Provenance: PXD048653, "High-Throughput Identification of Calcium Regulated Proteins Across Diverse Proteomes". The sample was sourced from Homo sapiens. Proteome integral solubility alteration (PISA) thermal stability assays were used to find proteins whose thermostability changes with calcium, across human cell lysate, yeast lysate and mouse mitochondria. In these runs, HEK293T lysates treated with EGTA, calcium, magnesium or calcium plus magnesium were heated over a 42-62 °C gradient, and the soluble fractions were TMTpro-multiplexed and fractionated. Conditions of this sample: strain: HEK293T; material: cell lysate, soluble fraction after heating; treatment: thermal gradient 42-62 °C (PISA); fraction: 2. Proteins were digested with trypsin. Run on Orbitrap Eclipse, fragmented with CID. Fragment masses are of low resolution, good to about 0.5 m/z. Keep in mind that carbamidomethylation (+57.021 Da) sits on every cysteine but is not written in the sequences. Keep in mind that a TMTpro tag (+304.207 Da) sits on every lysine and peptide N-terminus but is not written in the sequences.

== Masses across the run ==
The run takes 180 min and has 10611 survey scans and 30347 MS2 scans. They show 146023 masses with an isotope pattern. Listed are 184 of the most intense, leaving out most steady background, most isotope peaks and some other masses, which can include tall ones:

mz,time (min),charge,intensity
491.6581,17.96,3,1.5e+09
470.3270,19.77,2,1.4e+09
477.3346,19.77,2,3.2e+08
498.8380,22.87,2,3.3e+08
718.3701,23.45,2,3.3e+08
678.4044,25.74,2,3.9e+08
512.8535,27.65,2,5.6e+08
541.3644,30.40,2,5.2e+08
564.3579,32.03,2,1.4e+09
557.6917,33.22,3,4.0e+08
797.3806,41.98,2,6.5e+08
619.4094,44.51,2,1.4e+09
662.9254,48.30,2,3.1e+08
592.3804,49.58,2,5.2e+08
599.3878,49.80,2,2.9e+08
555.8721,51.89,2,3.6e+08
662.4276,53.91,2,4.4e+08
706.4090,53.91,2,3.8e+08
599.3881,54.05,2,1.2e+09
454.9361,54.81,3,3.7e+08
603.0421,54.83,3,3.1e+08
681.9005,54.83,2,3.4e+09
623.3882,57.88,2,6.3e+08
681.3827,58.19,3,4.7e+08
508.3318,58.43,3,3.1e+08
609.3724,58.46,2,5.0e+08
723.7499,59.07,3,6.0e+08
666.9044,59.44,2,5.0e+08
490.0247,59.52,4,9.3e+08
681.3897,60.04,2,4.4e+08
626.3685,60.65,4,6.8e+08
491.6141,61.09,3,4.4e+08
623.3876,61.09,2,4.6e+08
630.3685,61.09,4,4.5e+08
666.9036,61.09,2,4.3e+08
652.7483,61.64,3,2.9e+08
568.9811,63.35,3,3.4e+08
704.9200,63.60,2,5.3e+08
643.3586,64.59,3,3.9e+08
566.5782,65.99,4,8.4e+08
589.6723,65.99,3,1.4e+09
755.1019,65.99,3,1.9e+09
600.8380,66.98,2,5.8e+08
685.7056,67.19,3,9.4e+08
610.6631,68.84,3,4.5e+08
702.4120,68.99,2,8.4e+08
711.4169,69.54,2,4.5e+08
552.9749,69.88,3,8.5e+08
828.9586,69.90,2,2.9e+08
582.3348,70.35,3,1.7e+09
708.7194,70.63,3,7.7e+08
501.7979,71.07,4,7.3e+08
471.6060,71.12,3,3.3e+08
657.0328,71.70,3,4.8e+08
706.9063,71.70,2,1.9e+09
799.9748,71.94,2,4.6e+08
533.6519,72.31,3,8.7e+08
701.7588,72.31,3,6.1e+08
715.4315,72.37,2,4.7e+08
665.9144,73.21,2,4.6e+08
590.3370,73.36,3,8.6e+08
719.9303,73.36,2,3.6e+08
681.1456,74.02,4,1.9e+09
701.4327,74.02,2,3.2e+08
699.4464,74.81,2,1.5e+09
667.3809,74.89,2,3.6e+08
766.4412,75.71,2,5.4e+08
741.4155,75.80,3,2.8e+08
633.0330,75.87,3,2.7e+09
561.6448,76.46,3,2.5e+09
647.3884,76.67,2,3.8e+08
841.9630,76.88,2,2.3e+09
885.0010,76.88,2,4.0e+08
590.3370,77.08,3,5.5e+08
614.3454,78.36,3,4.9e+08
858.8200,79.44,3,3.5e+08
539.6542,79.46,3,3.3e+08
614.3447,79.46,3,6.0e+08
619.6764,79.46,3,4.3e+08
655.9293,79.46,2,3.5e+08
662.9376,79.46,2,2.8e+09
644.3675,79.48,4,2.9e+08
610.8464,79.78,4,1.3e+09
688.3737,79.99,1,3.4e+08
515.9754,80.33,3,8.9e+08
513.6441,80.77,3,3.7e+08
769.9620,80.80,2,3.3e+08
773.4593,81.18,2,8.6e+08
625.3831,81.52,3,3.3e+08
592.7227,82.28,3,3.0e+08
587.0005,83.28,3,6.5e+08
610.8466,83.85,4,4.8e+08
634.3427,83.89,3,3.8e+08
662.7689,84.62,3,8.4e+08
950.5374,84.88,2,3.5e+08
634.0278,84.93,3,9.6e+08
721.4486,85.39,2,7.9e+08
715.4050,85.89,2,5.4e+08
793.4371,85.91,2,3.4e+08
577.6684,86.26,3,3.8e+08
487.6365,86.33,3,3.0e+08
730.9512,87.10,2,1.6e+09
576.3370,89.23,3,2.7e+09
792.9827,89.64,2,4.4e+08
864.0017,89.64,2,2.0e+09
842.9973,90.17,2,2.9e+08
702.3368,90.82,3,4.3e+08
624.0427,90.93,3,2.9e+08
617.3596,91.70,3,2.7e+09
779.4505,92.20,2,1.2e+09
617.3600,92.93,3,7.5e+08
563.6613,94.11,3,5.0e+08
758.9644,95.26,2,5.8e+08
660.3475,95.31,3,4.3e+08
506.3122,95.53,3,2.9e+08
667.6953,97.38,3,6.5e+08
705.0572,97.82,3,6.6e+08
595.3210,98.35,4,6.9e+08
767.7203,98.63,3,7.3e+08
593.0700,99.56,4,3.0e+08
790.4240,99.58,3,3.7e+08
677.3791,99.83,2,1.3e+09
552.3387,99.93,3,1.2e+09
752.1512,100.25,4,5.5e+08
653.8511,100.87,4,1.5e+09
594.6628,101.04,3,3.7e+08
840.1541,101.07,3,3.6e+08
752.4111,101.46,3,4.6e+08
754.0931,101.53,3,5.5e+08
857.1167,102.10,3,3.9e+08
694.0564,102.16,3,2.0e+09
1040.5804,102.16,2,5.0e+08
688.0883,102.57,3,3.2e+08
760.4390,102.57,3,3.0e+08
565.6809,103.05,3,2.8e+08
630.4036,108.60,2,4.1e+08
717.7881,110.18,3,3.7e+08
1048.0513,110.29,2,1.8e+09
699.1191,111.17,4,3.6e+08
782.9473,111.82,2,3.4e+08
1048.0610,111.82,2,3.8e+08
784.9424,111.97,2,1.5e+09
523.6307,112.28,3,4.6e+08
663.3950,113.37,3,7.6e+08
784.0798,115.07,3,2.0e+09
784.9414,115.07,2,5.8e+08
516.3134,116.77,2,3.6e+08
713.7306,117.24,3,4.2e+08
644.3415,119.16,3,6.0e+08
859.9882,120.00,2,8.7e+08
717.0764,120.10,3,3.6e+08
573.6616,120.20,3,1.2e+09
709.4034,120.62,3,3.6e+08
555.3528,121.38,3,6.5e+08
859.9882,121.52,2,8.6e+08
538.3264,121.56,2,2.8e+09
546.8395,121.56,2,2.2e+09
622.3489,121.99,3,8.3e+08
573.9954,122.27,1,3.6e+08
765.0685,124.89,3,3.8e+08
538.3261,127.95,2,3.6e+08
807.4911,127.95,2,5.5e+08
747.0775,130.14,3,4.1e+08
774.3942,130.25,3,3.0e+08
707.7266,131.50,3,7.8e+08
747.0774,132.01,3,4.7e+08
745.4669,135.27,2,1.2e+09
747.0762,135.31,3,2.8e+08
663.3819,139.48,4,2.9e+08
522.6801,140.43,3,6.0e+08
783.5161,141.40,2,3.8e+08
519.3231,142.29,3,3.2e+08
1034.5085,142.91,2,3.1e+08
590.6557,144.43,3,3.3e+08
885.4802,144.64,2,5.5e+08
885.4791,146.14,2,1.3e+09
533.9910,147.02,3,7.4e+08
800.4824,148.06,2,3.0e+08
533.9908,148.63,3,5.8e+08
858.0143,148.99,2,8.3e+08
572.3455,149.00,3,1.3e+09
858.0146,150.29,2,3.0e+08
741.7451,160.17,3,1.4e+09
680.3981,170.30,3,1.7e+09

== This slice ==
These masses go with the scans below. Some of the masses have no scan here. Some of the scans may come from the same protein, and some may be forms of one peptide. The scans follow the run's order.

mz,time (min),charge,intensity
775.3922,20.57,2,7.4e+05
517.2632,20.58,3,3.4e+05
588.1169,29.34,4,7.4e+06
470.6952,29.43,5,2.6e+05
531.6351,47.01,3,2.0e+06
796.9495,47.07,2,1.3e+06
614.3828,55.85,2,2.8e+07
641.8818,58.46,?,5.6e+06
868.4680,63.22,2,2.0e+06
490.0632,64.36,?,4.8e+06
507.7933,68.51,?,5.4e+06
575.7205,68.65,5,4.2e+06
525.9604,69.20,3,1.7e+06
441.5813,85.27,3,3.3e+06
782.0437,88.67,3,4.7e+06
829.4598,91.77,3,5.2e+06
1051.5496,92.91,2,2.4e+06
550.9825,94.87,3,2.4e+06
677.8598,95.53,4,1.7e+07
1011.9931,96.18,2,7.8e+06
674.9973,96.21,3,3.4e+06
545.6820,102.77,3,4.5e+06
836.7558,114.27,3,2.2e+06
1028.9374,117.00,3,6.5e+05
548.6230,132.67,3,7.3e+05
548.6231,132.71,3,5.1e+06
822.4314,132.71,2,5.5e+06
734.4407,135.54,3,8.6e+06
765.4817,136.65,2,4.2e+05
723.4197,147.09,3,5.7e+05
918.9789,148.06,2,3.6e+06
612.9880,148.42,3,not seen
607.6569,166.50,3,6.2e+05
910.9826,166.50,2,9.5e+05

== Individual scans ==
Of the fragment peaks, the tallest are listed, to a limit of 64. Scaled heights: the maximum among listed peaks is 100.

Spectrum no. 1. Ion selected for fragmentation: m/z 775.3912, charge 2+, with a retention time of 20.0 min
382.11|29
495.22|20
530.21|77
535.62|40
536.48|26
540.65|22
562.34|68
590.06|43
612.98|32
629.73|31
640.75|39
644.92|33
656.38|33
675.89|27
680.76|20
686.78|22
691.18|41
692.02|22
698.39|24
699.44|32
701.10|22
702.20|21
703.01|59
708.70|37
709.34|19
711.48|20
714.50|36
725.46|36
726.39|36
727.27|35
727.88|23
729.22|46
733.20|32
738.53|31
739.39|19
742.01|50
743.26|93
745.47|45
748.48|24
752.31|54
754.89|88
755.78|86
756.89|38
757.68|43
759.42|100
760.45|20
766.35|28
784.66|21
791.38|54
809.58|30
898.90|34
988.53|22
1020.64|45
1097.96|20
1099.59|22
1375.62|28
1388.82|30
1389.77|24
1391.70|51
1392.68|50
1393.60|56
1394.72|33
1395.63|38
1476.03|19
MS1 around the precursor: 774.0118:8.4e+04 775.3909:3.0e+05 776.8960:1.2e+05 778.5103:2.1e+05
Fragment ions: y4 (530.21), y6 (759.42), y9 (988.53), y9++ (495.22), b2 (562.34), b5 (791.38), b10 (1375.62), y10-H2O (1099.59), precursor-H2O++ (766.35), y6 iso1 (760.45)
Sequence: QEGGDNDLIER
Probability correct: 99%

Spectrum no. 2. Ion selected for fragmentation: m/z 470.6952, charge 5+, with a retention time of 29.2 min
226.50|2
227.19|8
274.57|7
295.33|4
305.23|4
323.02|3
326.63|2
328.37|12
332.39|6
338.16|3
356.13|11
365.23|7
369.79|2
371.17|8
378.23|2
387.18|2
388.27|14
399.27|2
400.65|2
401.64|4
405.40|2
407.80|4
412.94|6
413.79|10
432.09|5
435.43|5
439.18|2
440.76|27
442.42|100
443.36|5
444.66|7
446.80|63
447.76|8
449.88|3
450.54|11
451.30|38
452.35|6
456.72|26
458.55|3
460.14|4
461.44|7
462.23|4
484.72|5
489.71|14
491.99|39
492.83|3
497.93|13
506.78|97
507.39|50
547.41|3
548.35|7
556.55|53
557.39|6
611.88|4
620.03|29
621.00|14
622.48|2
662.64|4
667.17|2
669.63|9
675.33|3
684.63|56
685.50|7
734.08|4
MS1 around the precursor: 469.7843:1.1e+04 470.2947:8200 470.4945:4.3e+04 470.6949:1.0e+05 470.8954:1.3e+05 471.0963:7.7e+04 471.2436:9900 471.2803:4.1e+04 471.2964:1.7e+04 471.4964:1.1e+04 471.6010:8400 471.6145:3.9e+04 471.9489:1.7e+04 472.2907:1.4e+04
Fragment ions: y1 (451.30), y2++ (442.42), y3++ (491.99), y4++ (556.55), y6++ (669.63), y6+++ (446.80), b4++ (506.78), b6++ (620.03), b7++ (684.63), y1 iso1 (452.35)
Sequence: KSSTPEEVKK
Probability correct: 99%

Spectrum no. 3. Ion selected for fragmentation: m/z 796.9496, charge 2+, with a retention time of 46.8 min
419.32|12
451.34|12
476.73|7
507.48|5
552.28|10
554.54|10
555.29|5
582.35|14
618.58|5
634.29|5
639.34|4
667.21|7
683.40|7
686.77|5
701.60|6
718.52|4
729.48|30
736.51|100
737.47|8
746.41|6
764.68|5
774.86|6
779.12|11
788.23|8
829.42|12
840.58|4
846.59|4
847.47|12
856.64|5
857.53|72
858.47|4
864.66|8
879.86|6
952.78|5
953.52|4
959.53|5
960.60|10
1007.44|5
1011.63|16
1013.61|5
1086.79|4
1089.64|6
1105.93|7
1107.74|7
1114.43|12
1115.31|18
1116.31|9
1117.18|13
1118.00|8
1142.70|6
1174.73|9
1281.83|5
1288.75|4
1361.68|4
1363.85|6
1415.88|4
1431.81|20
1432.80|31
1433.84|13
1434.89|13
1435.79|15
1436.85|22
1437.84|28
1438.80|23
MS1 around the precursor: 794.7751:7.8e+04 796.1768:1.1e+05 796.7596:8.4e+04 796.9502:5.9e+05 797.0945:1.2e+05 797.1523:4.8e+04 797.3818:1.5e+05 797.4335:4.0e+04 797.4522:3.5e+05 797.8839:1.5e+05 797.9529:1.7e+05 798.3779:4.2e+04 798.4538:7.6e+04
Fragment ions: y1 (451.34), y2 (552.28), y3 (639.34), y4 (736.51), y5 (864.66), y6 (1011.63), y7 (1174.73), b1 (419.32), b2 (582.35), b3 (729.48), b4 (857.53), b7 (1142.70), y4-H2O (718.52), y5-H2O (846.59), y5-NH3 (847.47), b4-NH3 (840.58), a6 (1013.61), precursor-H2O++ (788.23), y4 iso1 (737.47), b4 iso1 (858.47)
Sequence: NYFQPSTK
Probability correct: 99%

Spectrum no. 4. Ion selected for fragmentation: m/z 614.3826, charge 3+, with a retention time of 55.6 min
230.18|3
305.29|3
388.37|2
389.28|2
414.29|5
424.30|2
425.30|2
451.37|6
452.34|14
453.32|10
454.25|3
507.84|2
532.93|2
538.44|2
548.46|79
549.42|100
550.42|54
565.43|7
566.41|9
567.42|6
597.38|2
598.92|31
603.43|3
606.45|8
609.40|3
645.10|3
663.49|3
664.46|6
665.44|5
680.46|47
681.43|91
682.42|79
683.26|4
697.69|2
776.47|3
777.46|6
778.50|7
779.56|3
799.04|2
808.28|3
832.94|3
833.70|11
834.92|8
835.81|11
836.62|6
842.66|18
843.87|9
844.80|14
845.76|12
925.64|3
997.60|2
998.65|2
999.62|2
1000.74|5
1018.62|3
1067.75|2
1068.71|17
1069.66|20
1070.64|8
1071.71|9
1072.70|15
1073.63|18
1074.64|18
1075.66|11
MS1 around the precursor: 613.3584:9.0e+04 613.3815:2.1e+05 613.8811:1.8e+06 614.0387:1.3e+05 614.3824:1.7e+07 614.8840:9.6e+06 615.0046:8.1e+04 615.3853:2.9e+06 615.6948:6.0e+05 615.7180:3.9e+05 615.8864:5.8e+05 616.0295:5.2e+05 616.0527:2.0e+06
Fragment ions: nothing assigned
Sequence: unknown

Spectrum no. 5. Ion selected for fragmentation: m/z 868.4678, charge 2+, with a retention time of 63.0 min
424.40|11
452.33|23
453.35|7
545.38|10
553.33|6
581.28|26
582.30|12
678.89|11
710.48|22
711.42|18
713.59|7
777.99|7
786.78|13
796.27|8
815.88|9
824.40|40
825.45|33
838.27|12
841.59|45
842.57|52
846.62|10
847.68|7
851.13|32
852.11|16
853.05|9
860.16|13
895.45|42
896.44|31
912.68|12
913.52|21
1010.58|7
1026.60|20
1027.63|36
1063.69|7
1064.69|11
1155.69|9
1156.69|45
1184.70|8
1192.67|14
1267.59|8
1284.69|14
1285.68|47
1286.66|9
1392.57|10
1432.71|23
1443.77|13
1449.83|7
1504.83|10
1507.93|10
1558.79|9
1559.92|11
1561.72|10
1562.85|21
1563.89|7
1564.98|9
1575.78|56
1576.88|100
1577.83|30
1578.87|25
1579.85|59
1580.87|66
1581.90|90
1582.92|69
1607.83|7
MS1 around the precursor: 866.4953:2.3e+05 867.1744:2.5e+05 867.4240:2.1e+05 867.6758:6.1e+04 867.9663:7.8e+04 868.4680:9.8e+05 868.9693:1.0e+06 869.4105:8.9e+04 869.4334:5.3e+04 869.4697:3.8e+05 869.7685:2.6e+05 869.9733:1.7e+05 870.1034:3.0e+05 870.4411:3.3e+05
Fragment ions: y5 (545.38), y8 (841.59), y9 (912.68), y10 (1026.60), y11 (1155.69), y12 (1284.69), b1 (452.33), b2 (581.28), b3 (710.48), b4 (824.40), b5 (895.45), b7 (1063.69), b12 (1561.72), y12-NH3 (1267.59), a1 (424.40), a2 (553.33), b1 iso1 (453.35), b2 iso1 (582.30), b5 iso1 (896.44)
Sequence: FEENAPAQSIGIR
Probability correct: 99%

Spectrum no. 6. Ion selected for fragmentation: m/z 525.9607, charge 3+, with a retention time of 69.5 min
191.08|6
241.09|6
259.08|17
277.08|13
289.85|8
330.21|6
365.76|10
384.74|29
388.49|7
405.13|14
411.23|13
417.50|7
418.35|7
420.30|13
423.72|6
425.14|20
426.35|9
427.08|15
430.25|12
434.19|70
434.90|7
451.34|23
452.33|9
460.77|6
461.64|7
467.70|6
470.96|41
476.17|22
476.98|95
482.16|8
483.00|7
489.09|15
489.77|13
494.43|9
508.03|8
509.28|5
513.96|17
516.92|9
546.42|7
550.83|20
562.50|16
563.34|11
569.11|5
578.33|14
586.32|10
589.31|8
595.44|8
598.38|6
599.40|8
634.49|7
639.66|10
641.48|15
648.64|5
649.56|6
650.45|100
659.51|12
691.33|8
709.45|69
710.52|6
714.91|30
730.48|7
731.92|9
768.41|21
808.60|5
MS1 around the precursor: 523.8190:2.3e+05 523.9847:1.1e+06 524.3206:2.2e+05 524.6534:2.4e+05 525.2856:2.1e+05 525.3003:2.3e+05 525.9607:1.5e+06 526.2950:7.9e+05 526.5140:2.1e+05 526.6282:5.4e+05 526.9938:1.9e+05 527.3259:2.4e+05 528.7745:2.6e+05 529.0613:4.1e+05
Fragment ions: y3 (405.13), y4 (476.17), y5 (589.31), y7++ (423.72), b2 (546.42), b3 (659.51), b4 (730.48), b5++ (430.25), b6++ (494.43), b7++ (550.83), b8++ (586.32), b3-H2O (641.48)
Sequence: QLLAEQLADDR
Probability correct: 90%

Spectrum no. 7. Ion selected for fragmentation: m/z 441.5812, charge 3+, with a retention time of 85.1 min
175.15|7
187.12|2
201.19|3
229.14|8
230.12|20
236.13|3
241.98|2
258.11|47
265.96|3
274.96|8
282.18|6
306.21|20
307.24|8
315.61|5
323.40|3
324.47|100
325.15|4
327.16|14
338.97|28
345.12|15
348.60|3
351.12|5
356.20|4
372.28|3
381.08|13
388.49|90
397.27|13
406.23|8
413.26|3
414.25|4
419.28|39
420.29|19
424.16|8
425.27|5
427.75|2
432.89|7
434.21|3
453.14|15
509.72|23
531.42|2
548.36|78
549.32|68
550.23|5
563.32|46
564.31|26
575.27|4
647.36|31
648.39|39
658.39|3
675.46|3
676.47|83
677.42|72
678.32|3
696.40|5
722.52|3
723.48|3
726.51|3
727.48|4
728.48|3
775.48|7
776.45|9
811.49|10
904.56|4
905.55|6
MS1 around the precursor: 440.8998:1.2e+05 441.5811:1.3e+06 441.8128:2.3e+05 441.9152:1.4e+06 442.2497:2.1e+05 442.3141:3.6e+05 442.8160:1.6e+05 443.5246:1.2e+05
Fragment ions: y1 (175.15), y2 (306.21), y3 (419.28), y4 (548.36), y5 (647.36), y5++ (324.47), y6++ (381.08), b1 (434.21), b2 (563.32), b3 (676.47), b3++ (338.97), b4 (775.48), b4++ (388.49), b5 (904.56), b5++ (453.14), b6++ (509.72), b3-H2O (658.39), a1 (406.23), a3 (648.39)
Sequence: EEIVELMR
Probability correct: 99%

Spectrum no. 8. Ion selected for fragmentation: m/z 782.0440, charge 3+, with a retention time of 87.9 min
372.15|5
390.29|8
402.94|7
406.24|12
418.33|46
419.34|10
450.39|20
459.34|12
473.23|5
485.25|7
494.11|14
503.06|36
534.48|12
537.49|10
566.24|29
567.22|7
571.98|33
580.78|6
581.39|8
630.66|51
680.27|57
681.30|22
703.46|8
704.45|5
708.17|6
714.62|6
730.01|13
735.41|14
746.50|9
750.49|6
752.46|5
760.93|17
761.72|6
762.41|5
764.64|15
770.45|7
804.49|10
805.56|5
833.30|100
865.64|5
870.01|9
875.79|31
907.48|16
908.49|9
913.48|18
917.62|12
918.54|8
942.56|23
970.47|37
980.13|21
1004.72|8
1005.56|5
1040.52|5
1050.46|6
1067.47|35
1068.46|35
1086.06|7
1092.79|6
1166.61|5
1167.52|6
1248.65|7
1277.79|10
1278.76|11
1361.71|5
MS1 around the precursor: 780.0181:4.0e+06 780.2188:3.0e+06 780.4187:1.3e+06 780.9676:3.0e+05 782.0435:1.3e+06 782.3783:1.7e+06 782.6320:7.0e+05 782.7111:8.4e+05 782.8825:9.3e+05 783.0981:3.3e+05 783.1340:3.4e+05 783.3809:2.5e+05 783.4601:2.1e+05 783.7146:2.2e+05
Fragment ions: y3 (406.24), y4 (566.24), y5 (680.27), y7 (907.48), y8 (1067.47), y8++ (534.48), y9 (1166.61), b1 (418.33), b4 (703.46), b5 (804.49), b6 (917.62), b6++ (459.34), b7 (1004.72), b7++ (503.06), b10 (1277.79), b13++ (833.30), b15++ (970.47), y8-NH3 (1050.46), b10-H2O++ (630.66), a1 or y6++ (390.29), b1 iso1 (419.34), y4 iso1 (567.22), y5 iso1 (681.30), b4 iso1 (704.45), b5 iso1 (805.56), y7 iso1 (908.49), b6 iso1 (918.54), b7 iso1 (1005.56)
Sequence: IPGMTLSSSVCQVNCCAR
Probability correct: 99%

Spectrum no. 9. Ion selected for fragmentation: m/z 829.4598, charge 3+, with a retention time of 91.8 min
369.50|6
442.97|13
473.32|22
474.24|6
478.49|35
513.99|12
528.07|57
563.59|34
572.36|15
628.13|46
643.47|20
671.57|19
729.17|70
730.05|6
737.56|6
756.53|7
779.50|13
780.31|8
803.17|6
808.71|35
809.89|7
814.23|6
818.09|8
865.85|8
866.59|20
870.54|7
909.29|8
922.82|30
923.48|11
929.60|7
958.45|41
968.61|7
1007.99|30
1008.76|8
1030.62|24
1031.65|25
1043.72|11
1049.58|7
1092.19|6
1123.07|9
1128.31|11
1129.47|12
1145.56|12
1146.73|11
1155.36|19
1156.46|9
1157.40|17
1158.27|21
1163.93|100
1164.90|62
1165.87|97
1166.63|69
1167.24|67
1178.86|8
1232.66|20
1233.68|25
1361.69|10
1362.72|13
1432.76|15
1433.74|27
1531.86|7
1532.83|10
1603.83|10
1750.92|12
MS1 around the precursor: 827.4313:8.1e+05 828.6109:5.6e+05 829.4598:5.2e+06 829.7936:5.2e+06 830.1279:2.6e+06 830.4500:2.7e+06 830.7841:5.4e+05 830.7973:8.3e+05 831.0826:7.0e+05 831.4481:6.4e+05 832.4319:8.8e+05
Fragment ions: y4 (473.32), y5 (572.36), y6 (643.47), y7 (756.53), y8 (870.54), y9 (1030.62), y10 (1145.56), y11 (1232.66), y12 (1361.69), y13 (1432.76), y14 (1531.86), b1 (737.56), b1++ (369.50), b2++ (442.97), b3++ (478.49), b4++ (528.07), b5++ (563.59), b6++ (628.13), b7++ (671.57), b8++ (729.17), b9++ (808.71), b10++ (865.85), b11++ (922.82), b12++ (958.45), b13++ (1007.99), y4 iso1 (474.24)
Sequence: KFAVAESDCNLAVALNR
Probability correct: 99%

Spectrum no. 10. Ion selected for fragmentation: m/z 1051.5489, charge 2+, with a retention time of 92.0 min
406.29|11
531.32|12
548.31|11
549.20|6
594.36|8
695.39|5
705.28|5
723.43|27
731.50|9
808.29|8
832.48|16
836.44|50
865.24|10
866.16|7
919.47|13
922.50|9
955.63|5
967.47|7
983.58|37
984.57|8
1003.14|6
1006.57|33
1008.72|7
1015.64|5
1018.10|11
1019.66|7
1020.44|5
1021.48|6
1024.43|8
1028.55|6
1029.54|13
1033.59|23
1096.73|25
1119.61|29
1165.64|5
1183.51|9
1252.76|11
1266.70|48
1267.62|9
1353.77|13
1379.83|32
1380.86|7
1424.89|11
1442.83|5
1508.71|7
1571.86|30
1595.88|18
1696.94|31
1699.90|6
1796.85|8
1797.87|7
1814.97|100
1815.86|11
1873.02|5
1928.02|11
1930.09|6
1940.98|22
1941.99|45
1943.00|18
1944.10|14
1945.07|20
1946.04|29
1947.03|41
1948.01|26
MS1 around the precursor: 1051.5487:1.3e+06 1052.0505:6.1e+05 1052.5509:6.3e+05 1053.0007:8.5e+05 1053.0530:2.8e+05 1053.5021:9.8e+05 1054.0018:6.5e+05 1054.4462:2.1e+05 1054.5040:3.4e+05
Fragment ions: y5 (531.32), y7 (731.50), y8 (832.48), y9 (919.47), y10 (1006.57), y11 (1119.61), y12 (1266.70), y13 (1379.83), y14 (1508.71), y15 (1595.88), y16 (1696.94), b1 (406.29), b3 (594.36), b4 (723.43), b5 (836.44), b6 (983.58), b7 (1096.73), b11 (1442.83), b12 (1571.86), b14 (1699.90), b15 (1814.97), b16 (1928.02), b8-H2O (1165.64), b9-H2O (1252.76), b10-H2O (1353.77), b11-H2O (1424.89), b15-H2O (1796.85), a4 (695.39), a6 (955.63), b6 iso1 (984.57), y12 iso1 (1267.62), y13 iso1 (1380.86), b15-H2O iso1 (1797.87), b15 iso1 (1815.86)
Sequence: TTSEIFLSSTAEGADLR
Probability correct: 99%

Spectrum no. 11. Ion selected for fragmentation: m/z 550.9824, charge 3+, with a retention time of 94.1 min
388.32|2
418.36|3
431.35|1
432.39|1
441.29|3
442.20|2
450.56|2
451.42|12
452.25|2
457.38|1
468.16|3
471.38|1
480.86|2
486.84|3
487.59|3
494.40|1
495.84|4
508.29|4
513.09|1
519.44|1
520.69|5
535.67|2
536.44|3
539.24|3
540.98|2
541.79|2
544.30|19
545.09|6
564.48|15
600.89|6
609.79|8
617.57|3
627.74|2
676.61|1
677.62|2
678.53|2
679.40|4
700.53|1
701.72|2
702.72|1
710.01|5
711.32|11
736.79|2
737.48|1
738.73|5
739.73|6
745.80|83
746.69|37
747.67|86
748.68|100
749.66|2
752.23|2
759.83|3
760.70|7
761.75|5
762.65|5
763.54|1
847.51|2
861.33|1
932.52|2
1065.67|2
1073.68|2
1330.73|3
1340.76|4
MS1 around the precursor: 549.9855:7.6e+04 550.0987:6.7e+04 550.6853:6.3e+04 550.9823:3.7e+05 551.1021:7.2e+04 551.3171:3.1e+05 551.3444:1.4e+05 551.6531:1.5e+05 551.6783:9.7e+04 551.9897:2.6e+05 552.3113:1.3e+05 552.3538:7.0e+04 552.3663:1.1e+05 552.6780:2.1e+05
Fragment ions: nothing assigned
Sequence: no confident match

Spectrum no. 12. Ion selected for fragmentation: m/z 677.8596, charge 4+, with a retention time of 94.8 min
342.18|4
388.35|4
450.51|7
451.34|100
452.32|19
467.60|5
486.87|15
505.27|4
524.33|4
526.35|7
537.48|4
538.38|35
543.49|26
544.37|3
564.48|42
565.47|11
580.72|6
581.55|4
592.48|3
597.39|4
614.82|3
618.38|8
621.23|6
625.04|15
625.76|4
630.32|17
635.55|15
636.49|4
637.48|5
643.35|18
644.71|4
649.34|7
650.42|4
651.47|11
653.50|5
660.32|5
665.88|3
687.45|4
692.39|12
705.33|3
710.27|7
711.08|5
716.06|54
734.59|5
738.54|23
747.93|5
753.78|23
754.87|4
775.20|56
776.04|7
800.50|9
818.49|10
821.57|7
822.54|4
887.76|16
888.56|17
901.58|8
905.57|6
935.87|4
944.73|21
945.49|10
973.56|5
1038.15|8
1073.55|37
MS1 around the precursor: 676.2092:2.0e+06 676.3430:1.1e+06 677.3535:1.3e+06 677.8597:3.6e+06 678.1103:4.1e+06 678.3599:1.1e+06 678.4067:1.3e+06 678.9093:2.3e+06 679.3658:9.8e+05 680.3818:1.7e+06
Fragment ions: y1 (451.34), y2 (564.48), y3 (635.55), y5 (821.57), b5 (901.58), b6++ (486.87), b7++ (543.49), b8++ (625.04), b11++ (775.20), b14++ (944.73), b2-H2O (537.48), y1 iso1 (452.32), y2 iso1 (565.47), y3 iso1 (636.49), y5 iso1 (822.54)
Sequence: HIDCAAIYGNEPEIGEALK
Probability correct: 99%

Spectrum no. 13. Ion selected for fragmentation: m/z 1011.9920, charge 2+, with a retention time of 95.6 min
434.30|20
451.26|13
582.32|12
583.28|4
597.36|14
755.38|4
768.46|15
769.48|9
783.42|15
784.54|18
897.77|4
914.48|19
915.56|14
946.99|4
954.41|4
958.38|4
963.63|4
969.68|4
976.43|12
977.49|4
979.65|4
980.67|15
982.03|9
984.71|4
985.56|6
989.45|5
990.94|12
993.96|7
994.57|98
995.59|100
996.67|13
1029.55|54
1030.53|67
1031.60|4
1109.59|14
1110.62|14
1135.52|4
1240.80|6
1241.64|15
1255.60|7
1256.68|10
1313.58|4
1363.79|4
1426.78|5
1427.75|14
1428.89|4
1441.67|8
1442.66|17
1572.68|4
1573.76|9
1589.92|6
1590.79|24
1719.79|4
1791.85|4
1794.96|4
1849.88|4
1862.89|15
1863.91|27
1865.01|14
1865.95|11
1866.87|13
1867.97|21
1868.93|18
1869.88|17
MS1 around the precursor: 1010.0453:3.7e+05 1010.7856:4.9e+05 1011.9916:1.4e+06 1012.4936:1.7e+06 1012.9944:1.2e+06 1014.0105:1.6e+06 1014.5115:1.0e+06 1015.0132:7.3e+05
Fragment ions: y1 (451.26), y2 (582.32), y4 (768.46), y6 (994.57), y7 (1109.59), y9 (1426.78), y10 (1589.92), b1 (434.30), b2 (597.36), b3 (783.42), b4 (914.48), b5 (1029.55), b7 (1255.60), b9 (1441.67), b10 (1572.68), a3 (755.38), y2 iso1 (583.28), y4 iso1 (769.48), b4 iso1 (915.56)
Sequence: EYWMDPEGEMK
Probability correct: 99%

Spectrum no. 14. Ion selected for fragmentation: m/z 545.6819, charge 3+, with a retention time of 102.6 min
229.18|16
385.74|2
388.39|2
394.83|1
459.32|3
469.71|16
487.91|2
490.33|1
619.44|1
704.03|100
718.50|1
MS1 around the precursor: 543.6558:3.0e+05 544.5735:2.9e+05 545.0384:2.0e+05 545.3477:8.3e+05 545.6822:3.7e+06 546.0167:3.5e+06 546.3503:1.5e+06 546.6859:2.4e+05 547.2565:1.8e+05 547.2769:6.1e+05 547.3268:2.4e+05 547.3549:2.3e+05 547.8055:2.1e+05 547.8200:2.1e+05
Fragment ions: y2 (229.18), y4 (718.50), b6++ (459.32), b7++ (487.91), b8++ (704.03), b5-H2O++ (385.74)
Sequence: AVISLEGKPL
Probability correct: 60%

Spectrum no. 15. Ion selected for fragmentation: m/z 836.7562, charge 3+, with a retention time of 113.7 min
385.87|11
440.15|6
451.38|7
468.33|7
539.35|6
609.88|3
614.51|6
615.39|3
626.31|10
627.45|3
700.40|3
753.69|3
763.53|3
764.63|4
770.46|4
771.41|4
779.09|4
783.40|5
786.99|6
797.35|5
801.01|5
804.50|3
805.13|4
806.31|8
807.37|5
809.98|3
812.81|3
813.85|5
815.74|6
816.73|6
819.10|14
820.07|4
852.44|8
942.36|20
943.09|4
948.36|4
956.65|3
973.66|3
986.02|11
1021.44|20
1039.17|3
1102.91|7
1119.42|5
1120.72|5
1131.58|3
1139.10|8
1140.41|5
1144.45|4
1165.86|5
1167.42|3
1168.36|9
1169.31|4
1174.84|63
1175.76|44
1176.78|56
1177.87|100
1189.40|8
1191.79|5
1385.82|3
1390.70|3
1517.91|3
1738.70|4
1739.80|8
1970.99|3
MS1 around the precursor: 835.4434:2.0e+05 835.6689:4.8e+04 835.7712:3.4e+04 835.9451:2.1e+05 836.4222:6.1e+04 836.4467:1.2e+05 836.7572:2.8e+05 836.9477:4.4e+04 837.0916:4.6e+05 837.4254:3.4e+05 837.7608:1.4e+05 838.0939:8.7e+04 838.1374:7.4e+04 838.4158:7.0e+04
Fragment ions: y1 (451.38), y2 (614.51), y3 (770.46), y3++ (385.87), y7++ (609.88), y9++ (763.53), y12++ (942.36), y14++ (1021.44), b1 (468.33), b2 (539.35), b3 (626.31), b5 (852.44), b12 (1738.70), y2 iso1 (615.39), b3 iso1 (627.45)
Sequence: YASPEMCFVFSDRYK
Probability correct: 99%

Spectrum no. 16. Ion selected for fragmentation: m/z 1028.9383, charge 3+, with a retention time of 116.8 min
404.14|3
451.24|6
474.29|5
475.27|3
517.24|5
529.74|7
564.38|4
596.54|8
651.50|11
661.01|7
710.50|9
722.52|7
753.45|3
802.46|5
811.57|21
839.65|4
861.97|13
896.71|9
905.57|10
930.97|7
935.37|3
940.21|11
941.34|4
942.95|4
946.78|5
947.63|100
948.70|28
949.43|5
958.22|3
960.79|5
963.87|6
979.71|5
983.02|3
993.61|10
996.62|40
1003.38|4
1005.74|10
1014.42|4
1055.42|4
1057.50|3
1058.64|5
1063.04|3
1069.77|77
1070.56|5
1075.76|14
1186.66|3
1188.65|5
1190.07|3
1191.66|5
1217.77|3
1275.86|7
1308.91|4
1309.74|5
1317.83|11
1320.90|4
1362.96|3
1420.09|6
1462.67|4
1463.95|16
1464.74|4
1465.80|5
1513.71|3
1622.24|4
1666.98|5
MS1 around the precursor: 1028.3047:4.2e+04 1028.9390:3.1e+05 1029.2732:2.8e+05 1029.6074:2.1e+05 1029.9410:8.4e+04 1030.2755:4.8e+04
Fragment ions: y2 (564.38), y3 (651.50), y4 (722.52), y6 (947.63), y7 (1075.76), y8 (1188.65), y9 (1275.86), y10 (1362.96), y11 (1463.95), b5++ (596.54), b6 (1320.90), b6++ (661.01), b7 (1420.09), b7++ (710.50), b9++ (811.57), b10++ (861.97), b11++ (905.57), b13++ (1005.74), b14++ (1069.77), b17++ (1217.77), b19++ (1317.83), b11-H2O++ (896.71), b12-H2O++ (940.21), b13-H2O++ (996.62), b19-H2O++ (1308.91), y6 iso1 (948.70)
Sequence: VLKIEEVSDTSSLQPQASLK
Probability correct: 99%

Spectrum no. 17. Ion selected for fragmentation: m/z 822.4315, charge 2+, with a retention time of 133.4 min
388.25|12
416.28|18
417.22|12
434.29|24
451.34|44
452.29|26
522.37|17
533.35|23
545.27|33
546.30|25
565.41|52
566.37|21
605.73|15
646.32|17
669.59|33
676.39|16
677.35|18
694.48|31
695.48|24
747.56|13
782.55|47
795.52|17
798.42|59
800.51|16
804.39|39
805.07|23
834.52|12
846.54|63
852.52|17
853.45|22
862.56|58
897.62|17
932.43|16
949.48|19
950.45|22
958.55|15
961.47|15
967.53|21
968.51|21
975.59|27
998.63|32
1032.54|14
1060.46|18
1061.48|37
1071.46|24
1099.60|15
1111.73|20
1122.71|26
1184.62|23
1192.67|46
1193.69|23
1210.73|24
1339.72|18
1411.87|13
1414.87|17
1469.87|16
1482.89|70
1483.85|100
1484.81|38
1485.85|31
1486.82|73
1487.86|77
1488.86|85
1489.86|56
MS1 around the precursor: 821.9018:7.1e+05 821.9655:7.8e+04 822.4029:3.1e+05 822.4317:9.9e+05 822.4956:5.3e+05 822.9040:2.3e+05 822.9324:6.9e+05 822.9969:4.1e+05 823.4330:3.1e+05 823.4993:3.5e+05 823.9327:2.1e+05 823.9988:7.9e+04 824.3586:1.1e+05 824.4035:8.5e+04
Fragment ions: y7 (846.54), y8 (961.47), y9 (1032.54), y10 (1192.67), b4 (798.42), b5 (958.55), b6 (1071.46), b7 (1184.62), b10 (1469.87), y10 iso1 (1193.69)
Sequence: FCADCIITALR
Probability correct: 90%

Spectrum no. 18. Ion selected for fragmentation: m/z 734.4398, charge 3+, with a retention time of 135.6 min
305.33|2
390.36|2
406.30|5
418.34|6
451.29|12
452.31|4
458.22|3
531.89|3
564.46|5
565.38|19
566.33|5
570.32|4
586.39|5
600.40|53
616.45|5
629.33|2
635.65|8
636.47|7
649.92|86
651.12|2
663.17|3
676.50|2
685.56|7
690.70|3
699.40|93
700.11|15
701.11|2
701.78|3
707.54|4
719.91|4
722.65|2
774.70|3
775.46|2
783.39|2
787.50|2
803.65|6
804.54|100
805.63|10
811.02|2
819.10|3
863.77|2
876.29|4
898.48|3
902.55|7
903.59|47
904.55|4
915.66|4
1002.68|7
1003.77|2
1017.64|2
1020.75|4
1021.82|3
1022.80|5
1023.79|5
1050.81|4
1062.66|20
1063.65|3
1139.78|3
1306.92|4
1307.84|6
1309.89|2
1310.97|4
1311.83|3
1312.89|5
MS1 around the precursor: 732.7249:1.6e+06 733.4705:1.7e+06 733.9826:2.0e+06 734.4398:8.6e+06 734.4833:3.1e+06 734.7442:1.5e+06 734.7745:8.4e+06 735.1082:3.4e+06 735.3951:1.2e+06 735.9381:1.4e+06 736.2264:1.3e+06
Fragment ions: y1 (451.29), y2 (565.38), y4 (707.54), y5 (804.54), y6 (903.59), y7 (1002.68), y8 (1139.78), y8++ (570.32), b1 (406.30), b3 (616.45), b5 (915.66), b6 (1062.66), b7++ (600.40), b8++ (649.92), b9++ (699.40), b12++ (819.10), y5-NH3 (787.50), y9-NH3++ (635.65), y2 iso1 (566.33), y5 iso1 (805.63), y6 iso1 (904.55), y7 iso1 (1003.77), b6 iso1 (1063.65)
Sequence: TPIIWFHVVPAANK
Probability correct: 99%

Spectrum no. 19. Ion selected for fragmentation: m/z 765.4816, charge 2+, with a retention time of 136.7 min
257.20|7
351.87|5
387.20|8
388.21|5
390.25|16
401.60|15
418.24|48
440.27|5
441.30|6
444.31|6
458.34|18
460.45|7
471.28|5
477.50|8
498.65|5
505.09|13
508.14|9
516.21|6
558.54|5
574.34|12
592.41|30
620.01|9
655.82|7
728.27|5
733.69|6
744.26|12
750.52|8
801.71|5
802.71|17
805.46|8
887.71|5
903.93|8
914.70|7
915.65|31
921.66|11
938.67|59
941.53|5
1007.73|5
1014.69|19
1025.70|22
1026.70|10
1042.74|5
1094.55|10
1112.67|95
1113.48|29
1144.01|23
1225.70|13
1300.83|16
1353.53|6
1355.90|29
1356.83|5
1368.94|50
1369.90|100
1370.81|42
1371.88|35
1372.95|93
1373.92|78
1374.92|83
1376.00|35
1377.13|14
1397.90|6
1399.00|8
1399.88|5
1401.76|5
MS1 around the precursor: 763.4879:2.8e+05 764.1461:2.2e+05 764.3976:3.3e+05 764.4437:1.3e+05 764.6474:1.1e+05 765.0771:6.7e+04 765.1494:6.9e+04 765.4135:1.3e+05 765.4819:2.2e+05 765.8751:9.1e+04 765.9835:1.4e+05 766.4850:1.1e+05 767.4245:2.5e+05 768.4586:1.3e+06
Fragment ions: y3 (387.20), y8 (938.67), y9 (1025.70), y10 (1112.67), b1 (418.24), b3 (592.41), b6 (915.65), b7 (1014.69), b10 (1355.90), y2-NH3 (257.20), y8-NH3 (921.66), y9-H2O (1007.73), b3-H2O (574.34), a1 (390.25), a2 (477.50), a6 (887.71), y9 iso1 (1026.70), y10 iso1 (1113.48), b10 iso1 (1356.83)
Sequence: LSSPLIVEIVR
Probability correct: 99%

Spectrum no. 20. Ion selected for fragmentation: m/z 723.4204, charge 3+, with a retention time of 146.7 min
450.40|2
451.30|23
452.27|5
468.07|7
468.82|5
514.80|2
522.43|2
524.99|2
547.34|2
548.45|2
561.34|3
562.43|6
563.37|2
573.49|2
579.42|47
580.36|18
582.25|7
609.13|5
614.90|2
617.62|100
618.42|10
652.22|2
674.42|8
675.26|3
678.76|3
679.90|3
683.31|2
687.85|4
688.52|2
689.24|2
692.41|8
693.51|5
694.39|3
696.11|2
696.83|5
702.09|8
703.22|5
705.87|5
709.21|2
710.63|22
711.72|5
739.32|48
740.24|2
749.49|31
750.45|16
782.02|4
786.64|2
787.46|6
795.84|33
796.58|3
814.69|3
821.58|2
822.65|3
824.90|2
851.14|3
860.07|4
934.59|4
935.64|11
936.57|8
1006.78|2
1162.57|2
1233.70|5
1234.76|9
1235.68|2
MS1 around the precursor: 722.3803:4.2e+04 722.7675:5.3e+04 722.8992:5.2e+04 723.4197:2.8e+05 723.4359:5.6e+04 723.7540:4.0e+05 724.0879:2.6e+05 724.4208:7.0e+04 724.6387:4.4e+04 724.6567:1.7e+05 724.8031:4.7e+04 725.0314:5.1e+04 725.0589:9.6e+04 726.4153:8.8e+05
Fragment ions: y1 (451.30), y2 (579.42), y3 (692.41), y4 (749.49), y5 (935.64), y8 (1234.76), b5 (821.58), b6 (934.59), b9 (1233.70), b10++ (710.63), b11++ (739.32), b12++ (795.84), b9++ or y8++ (617.62), b4 or y9++ (674.42), y1 iso1 (452.27), y2 iso1 (580.36), y4 iso1 (750.45), y5 iso1 (936.57), y8 iso1 (1235.68)
Sequence: AAVQFLNNAWGIQK
Probability correct: 99%

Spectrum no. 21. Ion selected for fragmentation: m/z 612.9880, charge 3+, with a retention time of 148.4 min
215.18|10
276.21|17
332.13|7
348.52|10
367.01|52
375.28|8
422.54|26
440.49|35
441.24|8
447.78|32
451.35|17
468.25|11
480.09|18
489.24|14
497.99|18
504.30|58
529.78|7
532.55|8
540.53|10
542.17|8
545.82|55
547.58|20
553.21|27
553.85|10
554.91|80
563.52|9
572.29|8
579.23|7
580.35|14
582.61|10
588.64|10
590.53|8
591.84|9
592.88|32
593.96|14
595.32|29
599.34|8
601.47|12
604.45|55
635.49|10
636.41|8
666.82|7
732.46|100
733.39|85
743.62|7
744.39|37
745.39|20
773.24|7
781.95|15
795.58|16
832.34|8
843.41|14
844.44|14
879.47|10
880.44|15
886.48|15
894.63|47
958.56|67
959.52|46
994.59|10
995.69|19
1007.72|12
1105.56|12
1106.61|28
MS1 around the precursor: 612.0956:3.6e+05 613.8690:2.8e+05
Fragment ions: y2 (276.21), y3 (375.28), y5 (635.49), y6 (732.46), y6++ (367.01), y7 (879.47), y7++ (440.49), y8 (994.59), y8++ (497.99), y9++ (547.58), b1 (468.25), b3 (744.39), b4 (843.41), b5 (958.56), b6 (1105.56), b6++ (553.21), b11++ (832.34), b7-H2O++ (592.88), b3 iso1 (745.39), b5 iso1 (959.52)
Sequence: YFEVDFPM[+15.9949]IVTR
Probability correct: 99%

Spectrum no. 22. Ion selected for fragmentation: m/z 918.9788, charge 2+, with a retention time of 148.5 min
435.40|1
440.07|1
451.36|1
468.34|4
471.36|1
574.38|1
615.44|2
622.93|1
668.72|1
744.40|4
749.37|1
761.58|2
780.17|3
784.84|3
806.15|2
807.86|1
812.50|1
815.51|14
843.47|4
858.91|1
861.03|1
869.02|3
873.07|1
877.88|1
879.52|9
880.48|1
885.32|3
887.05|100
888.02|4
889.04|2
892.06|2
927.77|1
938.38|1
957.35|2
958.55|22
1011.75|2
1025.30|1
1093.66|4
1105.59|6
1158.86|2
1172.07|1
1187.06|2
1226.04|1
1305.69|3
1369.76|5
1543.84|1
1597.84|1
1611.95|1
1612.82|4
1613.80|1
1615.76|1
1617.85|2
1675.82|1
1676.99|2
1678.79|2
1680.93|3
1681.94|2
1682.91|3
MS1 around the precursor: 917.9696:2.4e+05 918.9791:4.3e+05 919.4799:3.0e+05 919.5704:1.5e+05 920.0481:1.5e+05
The same neutral mass as scan 21, at another charge and at about the same time. The peaks in common include scan 21's b1, b3, b4, b5, b6 and y7.
Fragment ions: y7 (879.52), y9 (1093.66), y11 (1369.76), b1 (468.34), b2 (615.44), b3 (744.40), b4 (843.47), b5 (958.55), b6 (1105.59), a4 (815.51), y7 iso1 (880.48)
Sequence: YFEVDFPM[+15.9949]IVTR
Probability correct: 99%

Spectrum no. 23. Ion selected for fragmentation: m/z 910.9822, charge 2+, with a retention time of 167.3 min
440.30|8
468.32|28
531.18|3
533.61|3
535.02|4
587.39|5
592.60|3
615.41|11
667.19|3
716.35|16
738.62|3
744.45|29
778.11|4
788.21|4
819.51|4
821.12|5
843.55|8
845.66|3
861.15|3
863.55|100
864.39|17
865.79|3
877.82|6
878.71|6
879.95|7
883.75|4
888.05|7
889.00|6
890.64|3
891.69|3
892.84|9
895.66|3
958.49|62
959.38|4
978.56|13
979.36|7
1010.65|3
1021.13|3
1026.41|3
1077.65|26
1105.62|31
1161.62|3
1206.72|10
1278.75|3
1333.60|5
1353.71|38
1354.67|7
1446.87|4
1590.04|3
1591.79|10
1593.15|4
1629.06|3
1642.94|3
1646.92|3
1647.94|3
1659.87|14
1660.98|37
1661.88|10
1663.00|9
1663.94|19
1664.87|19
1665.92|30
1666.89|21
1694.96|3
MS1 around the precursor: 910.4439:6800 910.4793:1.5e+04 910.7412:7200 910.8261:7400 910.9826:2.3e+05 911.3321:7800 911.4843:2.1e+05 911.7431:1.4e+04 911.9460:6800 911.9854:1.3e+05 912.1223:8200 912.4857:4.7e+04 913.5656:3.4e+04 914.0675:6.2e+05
Relative to scan 21, this peptide measures about 15.99 Da lighter. The peaks in common include that scan's b1, b3, b4, b5 and b6. Moved by the same mass: scan 21's y7 to 863.55, y8 to 978.56.
Fragment ions: y7 (863.55), y8 (978.56), y9 (1077.65), y10 (1206.72), y11 (1353.71), b1 (468.32), b2 (615.41), b3 (744.45), b4 (843.55), b5 (958.49), b6 (1105.62), b8 (1333.60), b9 (1446.87), b11 (1646.92), y7-H2O (845.66), a1 (440.30), a2 (587.39), y6 or a3 (716.35), y7 iso1 (864.39), b5 iso1 (959.38), y11 iso1 (1354.67), b11 iso1 (1647.94)
Sequence: YFEVDFPMIVTR
Probability correct: 99%

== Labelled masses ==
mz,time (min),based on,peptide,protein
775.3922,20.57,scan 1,QEGGDNDLIER,ADSL
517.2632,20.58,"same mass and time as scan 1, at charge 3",QEGGDNDLIER,ADSL
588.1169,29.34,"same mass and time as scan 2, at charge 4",KSSTPEEVKK,CFL1
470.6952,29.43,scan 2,KSSTPEEVKK,CFL1
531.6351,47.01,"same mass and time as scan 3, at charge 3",NYFQPSTK,NBN
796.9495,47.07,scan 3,NYFQPSTK,NBN
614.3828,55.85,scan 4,unassigned,-
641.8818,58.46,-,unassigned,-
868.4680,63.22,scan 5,FEENAPAQSIGIR,MICAL3
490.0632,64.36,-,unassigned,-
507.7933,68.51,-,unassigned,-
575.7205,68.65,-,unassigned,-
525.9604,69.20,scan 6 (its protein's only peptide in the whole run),QLLAEQLADDR,STX16 (rests on one peptide)
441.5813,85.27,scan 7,EEIVELMR,CASP3
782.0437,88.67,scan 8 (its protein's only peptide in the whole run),IPGMTLSSSVCQVNCCAR,BUB1B (rests on one peptide)
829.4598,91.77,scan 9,KFAVAESDCNLAVALNR,RPAP3
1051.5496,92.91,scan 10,TTSEIFLSSTAEGADLR,ANKHD1
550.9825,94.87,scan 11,unassigned,-
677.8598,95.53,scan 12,HIDCAAIYGNEPEIGEALK,AKR1A1
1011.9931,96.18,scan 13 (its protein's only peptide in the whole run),EYWMDPEGEMK,SUB1 (rests on one peptide)
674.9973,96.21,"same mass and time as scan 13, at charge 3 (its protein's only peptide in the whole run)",EYWMDPEGEMK,SUB1 (rests on one peptide)
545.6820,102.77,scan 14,AVISLEGKPL (uncertain),"CFL1, if the peptide is right"
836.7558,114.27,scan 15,YASPEMCFVFSDRYK,ADSL
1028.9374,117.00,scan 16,VLKIEEVSDTSSLQPQASLK,RPAP3
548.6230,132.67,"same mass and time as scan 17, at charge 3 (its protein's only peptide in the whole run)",FCADCIITALR,RNF2 (rests on one peptide)
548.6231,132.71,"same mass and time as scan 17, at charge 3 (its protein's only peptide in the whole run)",FCADCIITALR,RNF2 (rests on one peptide)
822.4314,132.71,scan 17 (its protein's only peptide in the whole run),FCADCIITALR,RNF2 (rests on one peptide)
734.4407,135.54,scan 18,TPIIWFHVVPAANK,PARD3
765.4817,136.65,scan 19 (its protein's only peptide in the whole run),LSSPLIVEIVR,LZTR1 (rests on one peptide)
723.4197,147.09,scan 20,AAVQFLNNAWGIQK,NOL7
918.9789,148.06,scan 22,YFEVDFPM[+15.9949]IVTR,LCMT1
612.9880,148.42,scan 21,YFEVDFPM[+15.9949]IVTR,LCMT1
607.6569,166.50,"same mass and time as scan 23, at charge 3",YFEVDFPMIVTR,LCMT1
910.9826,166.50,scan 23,YFEVDFPMIVTR,LCMT1

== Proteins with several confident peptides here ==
- Scans 1 and 15: 2 peptides of Adenylosuccinate lyase (ADSL, P30566). These scans cover residues 21-35 and 416-426 of its 484 residues.
- Scans 9 and 16: 2 peptides of RNA polymerase II-associated protein 3 (RPAP3, Q9H6T3). These scans cover residues 182-198 and 496-515 of its 665 residues.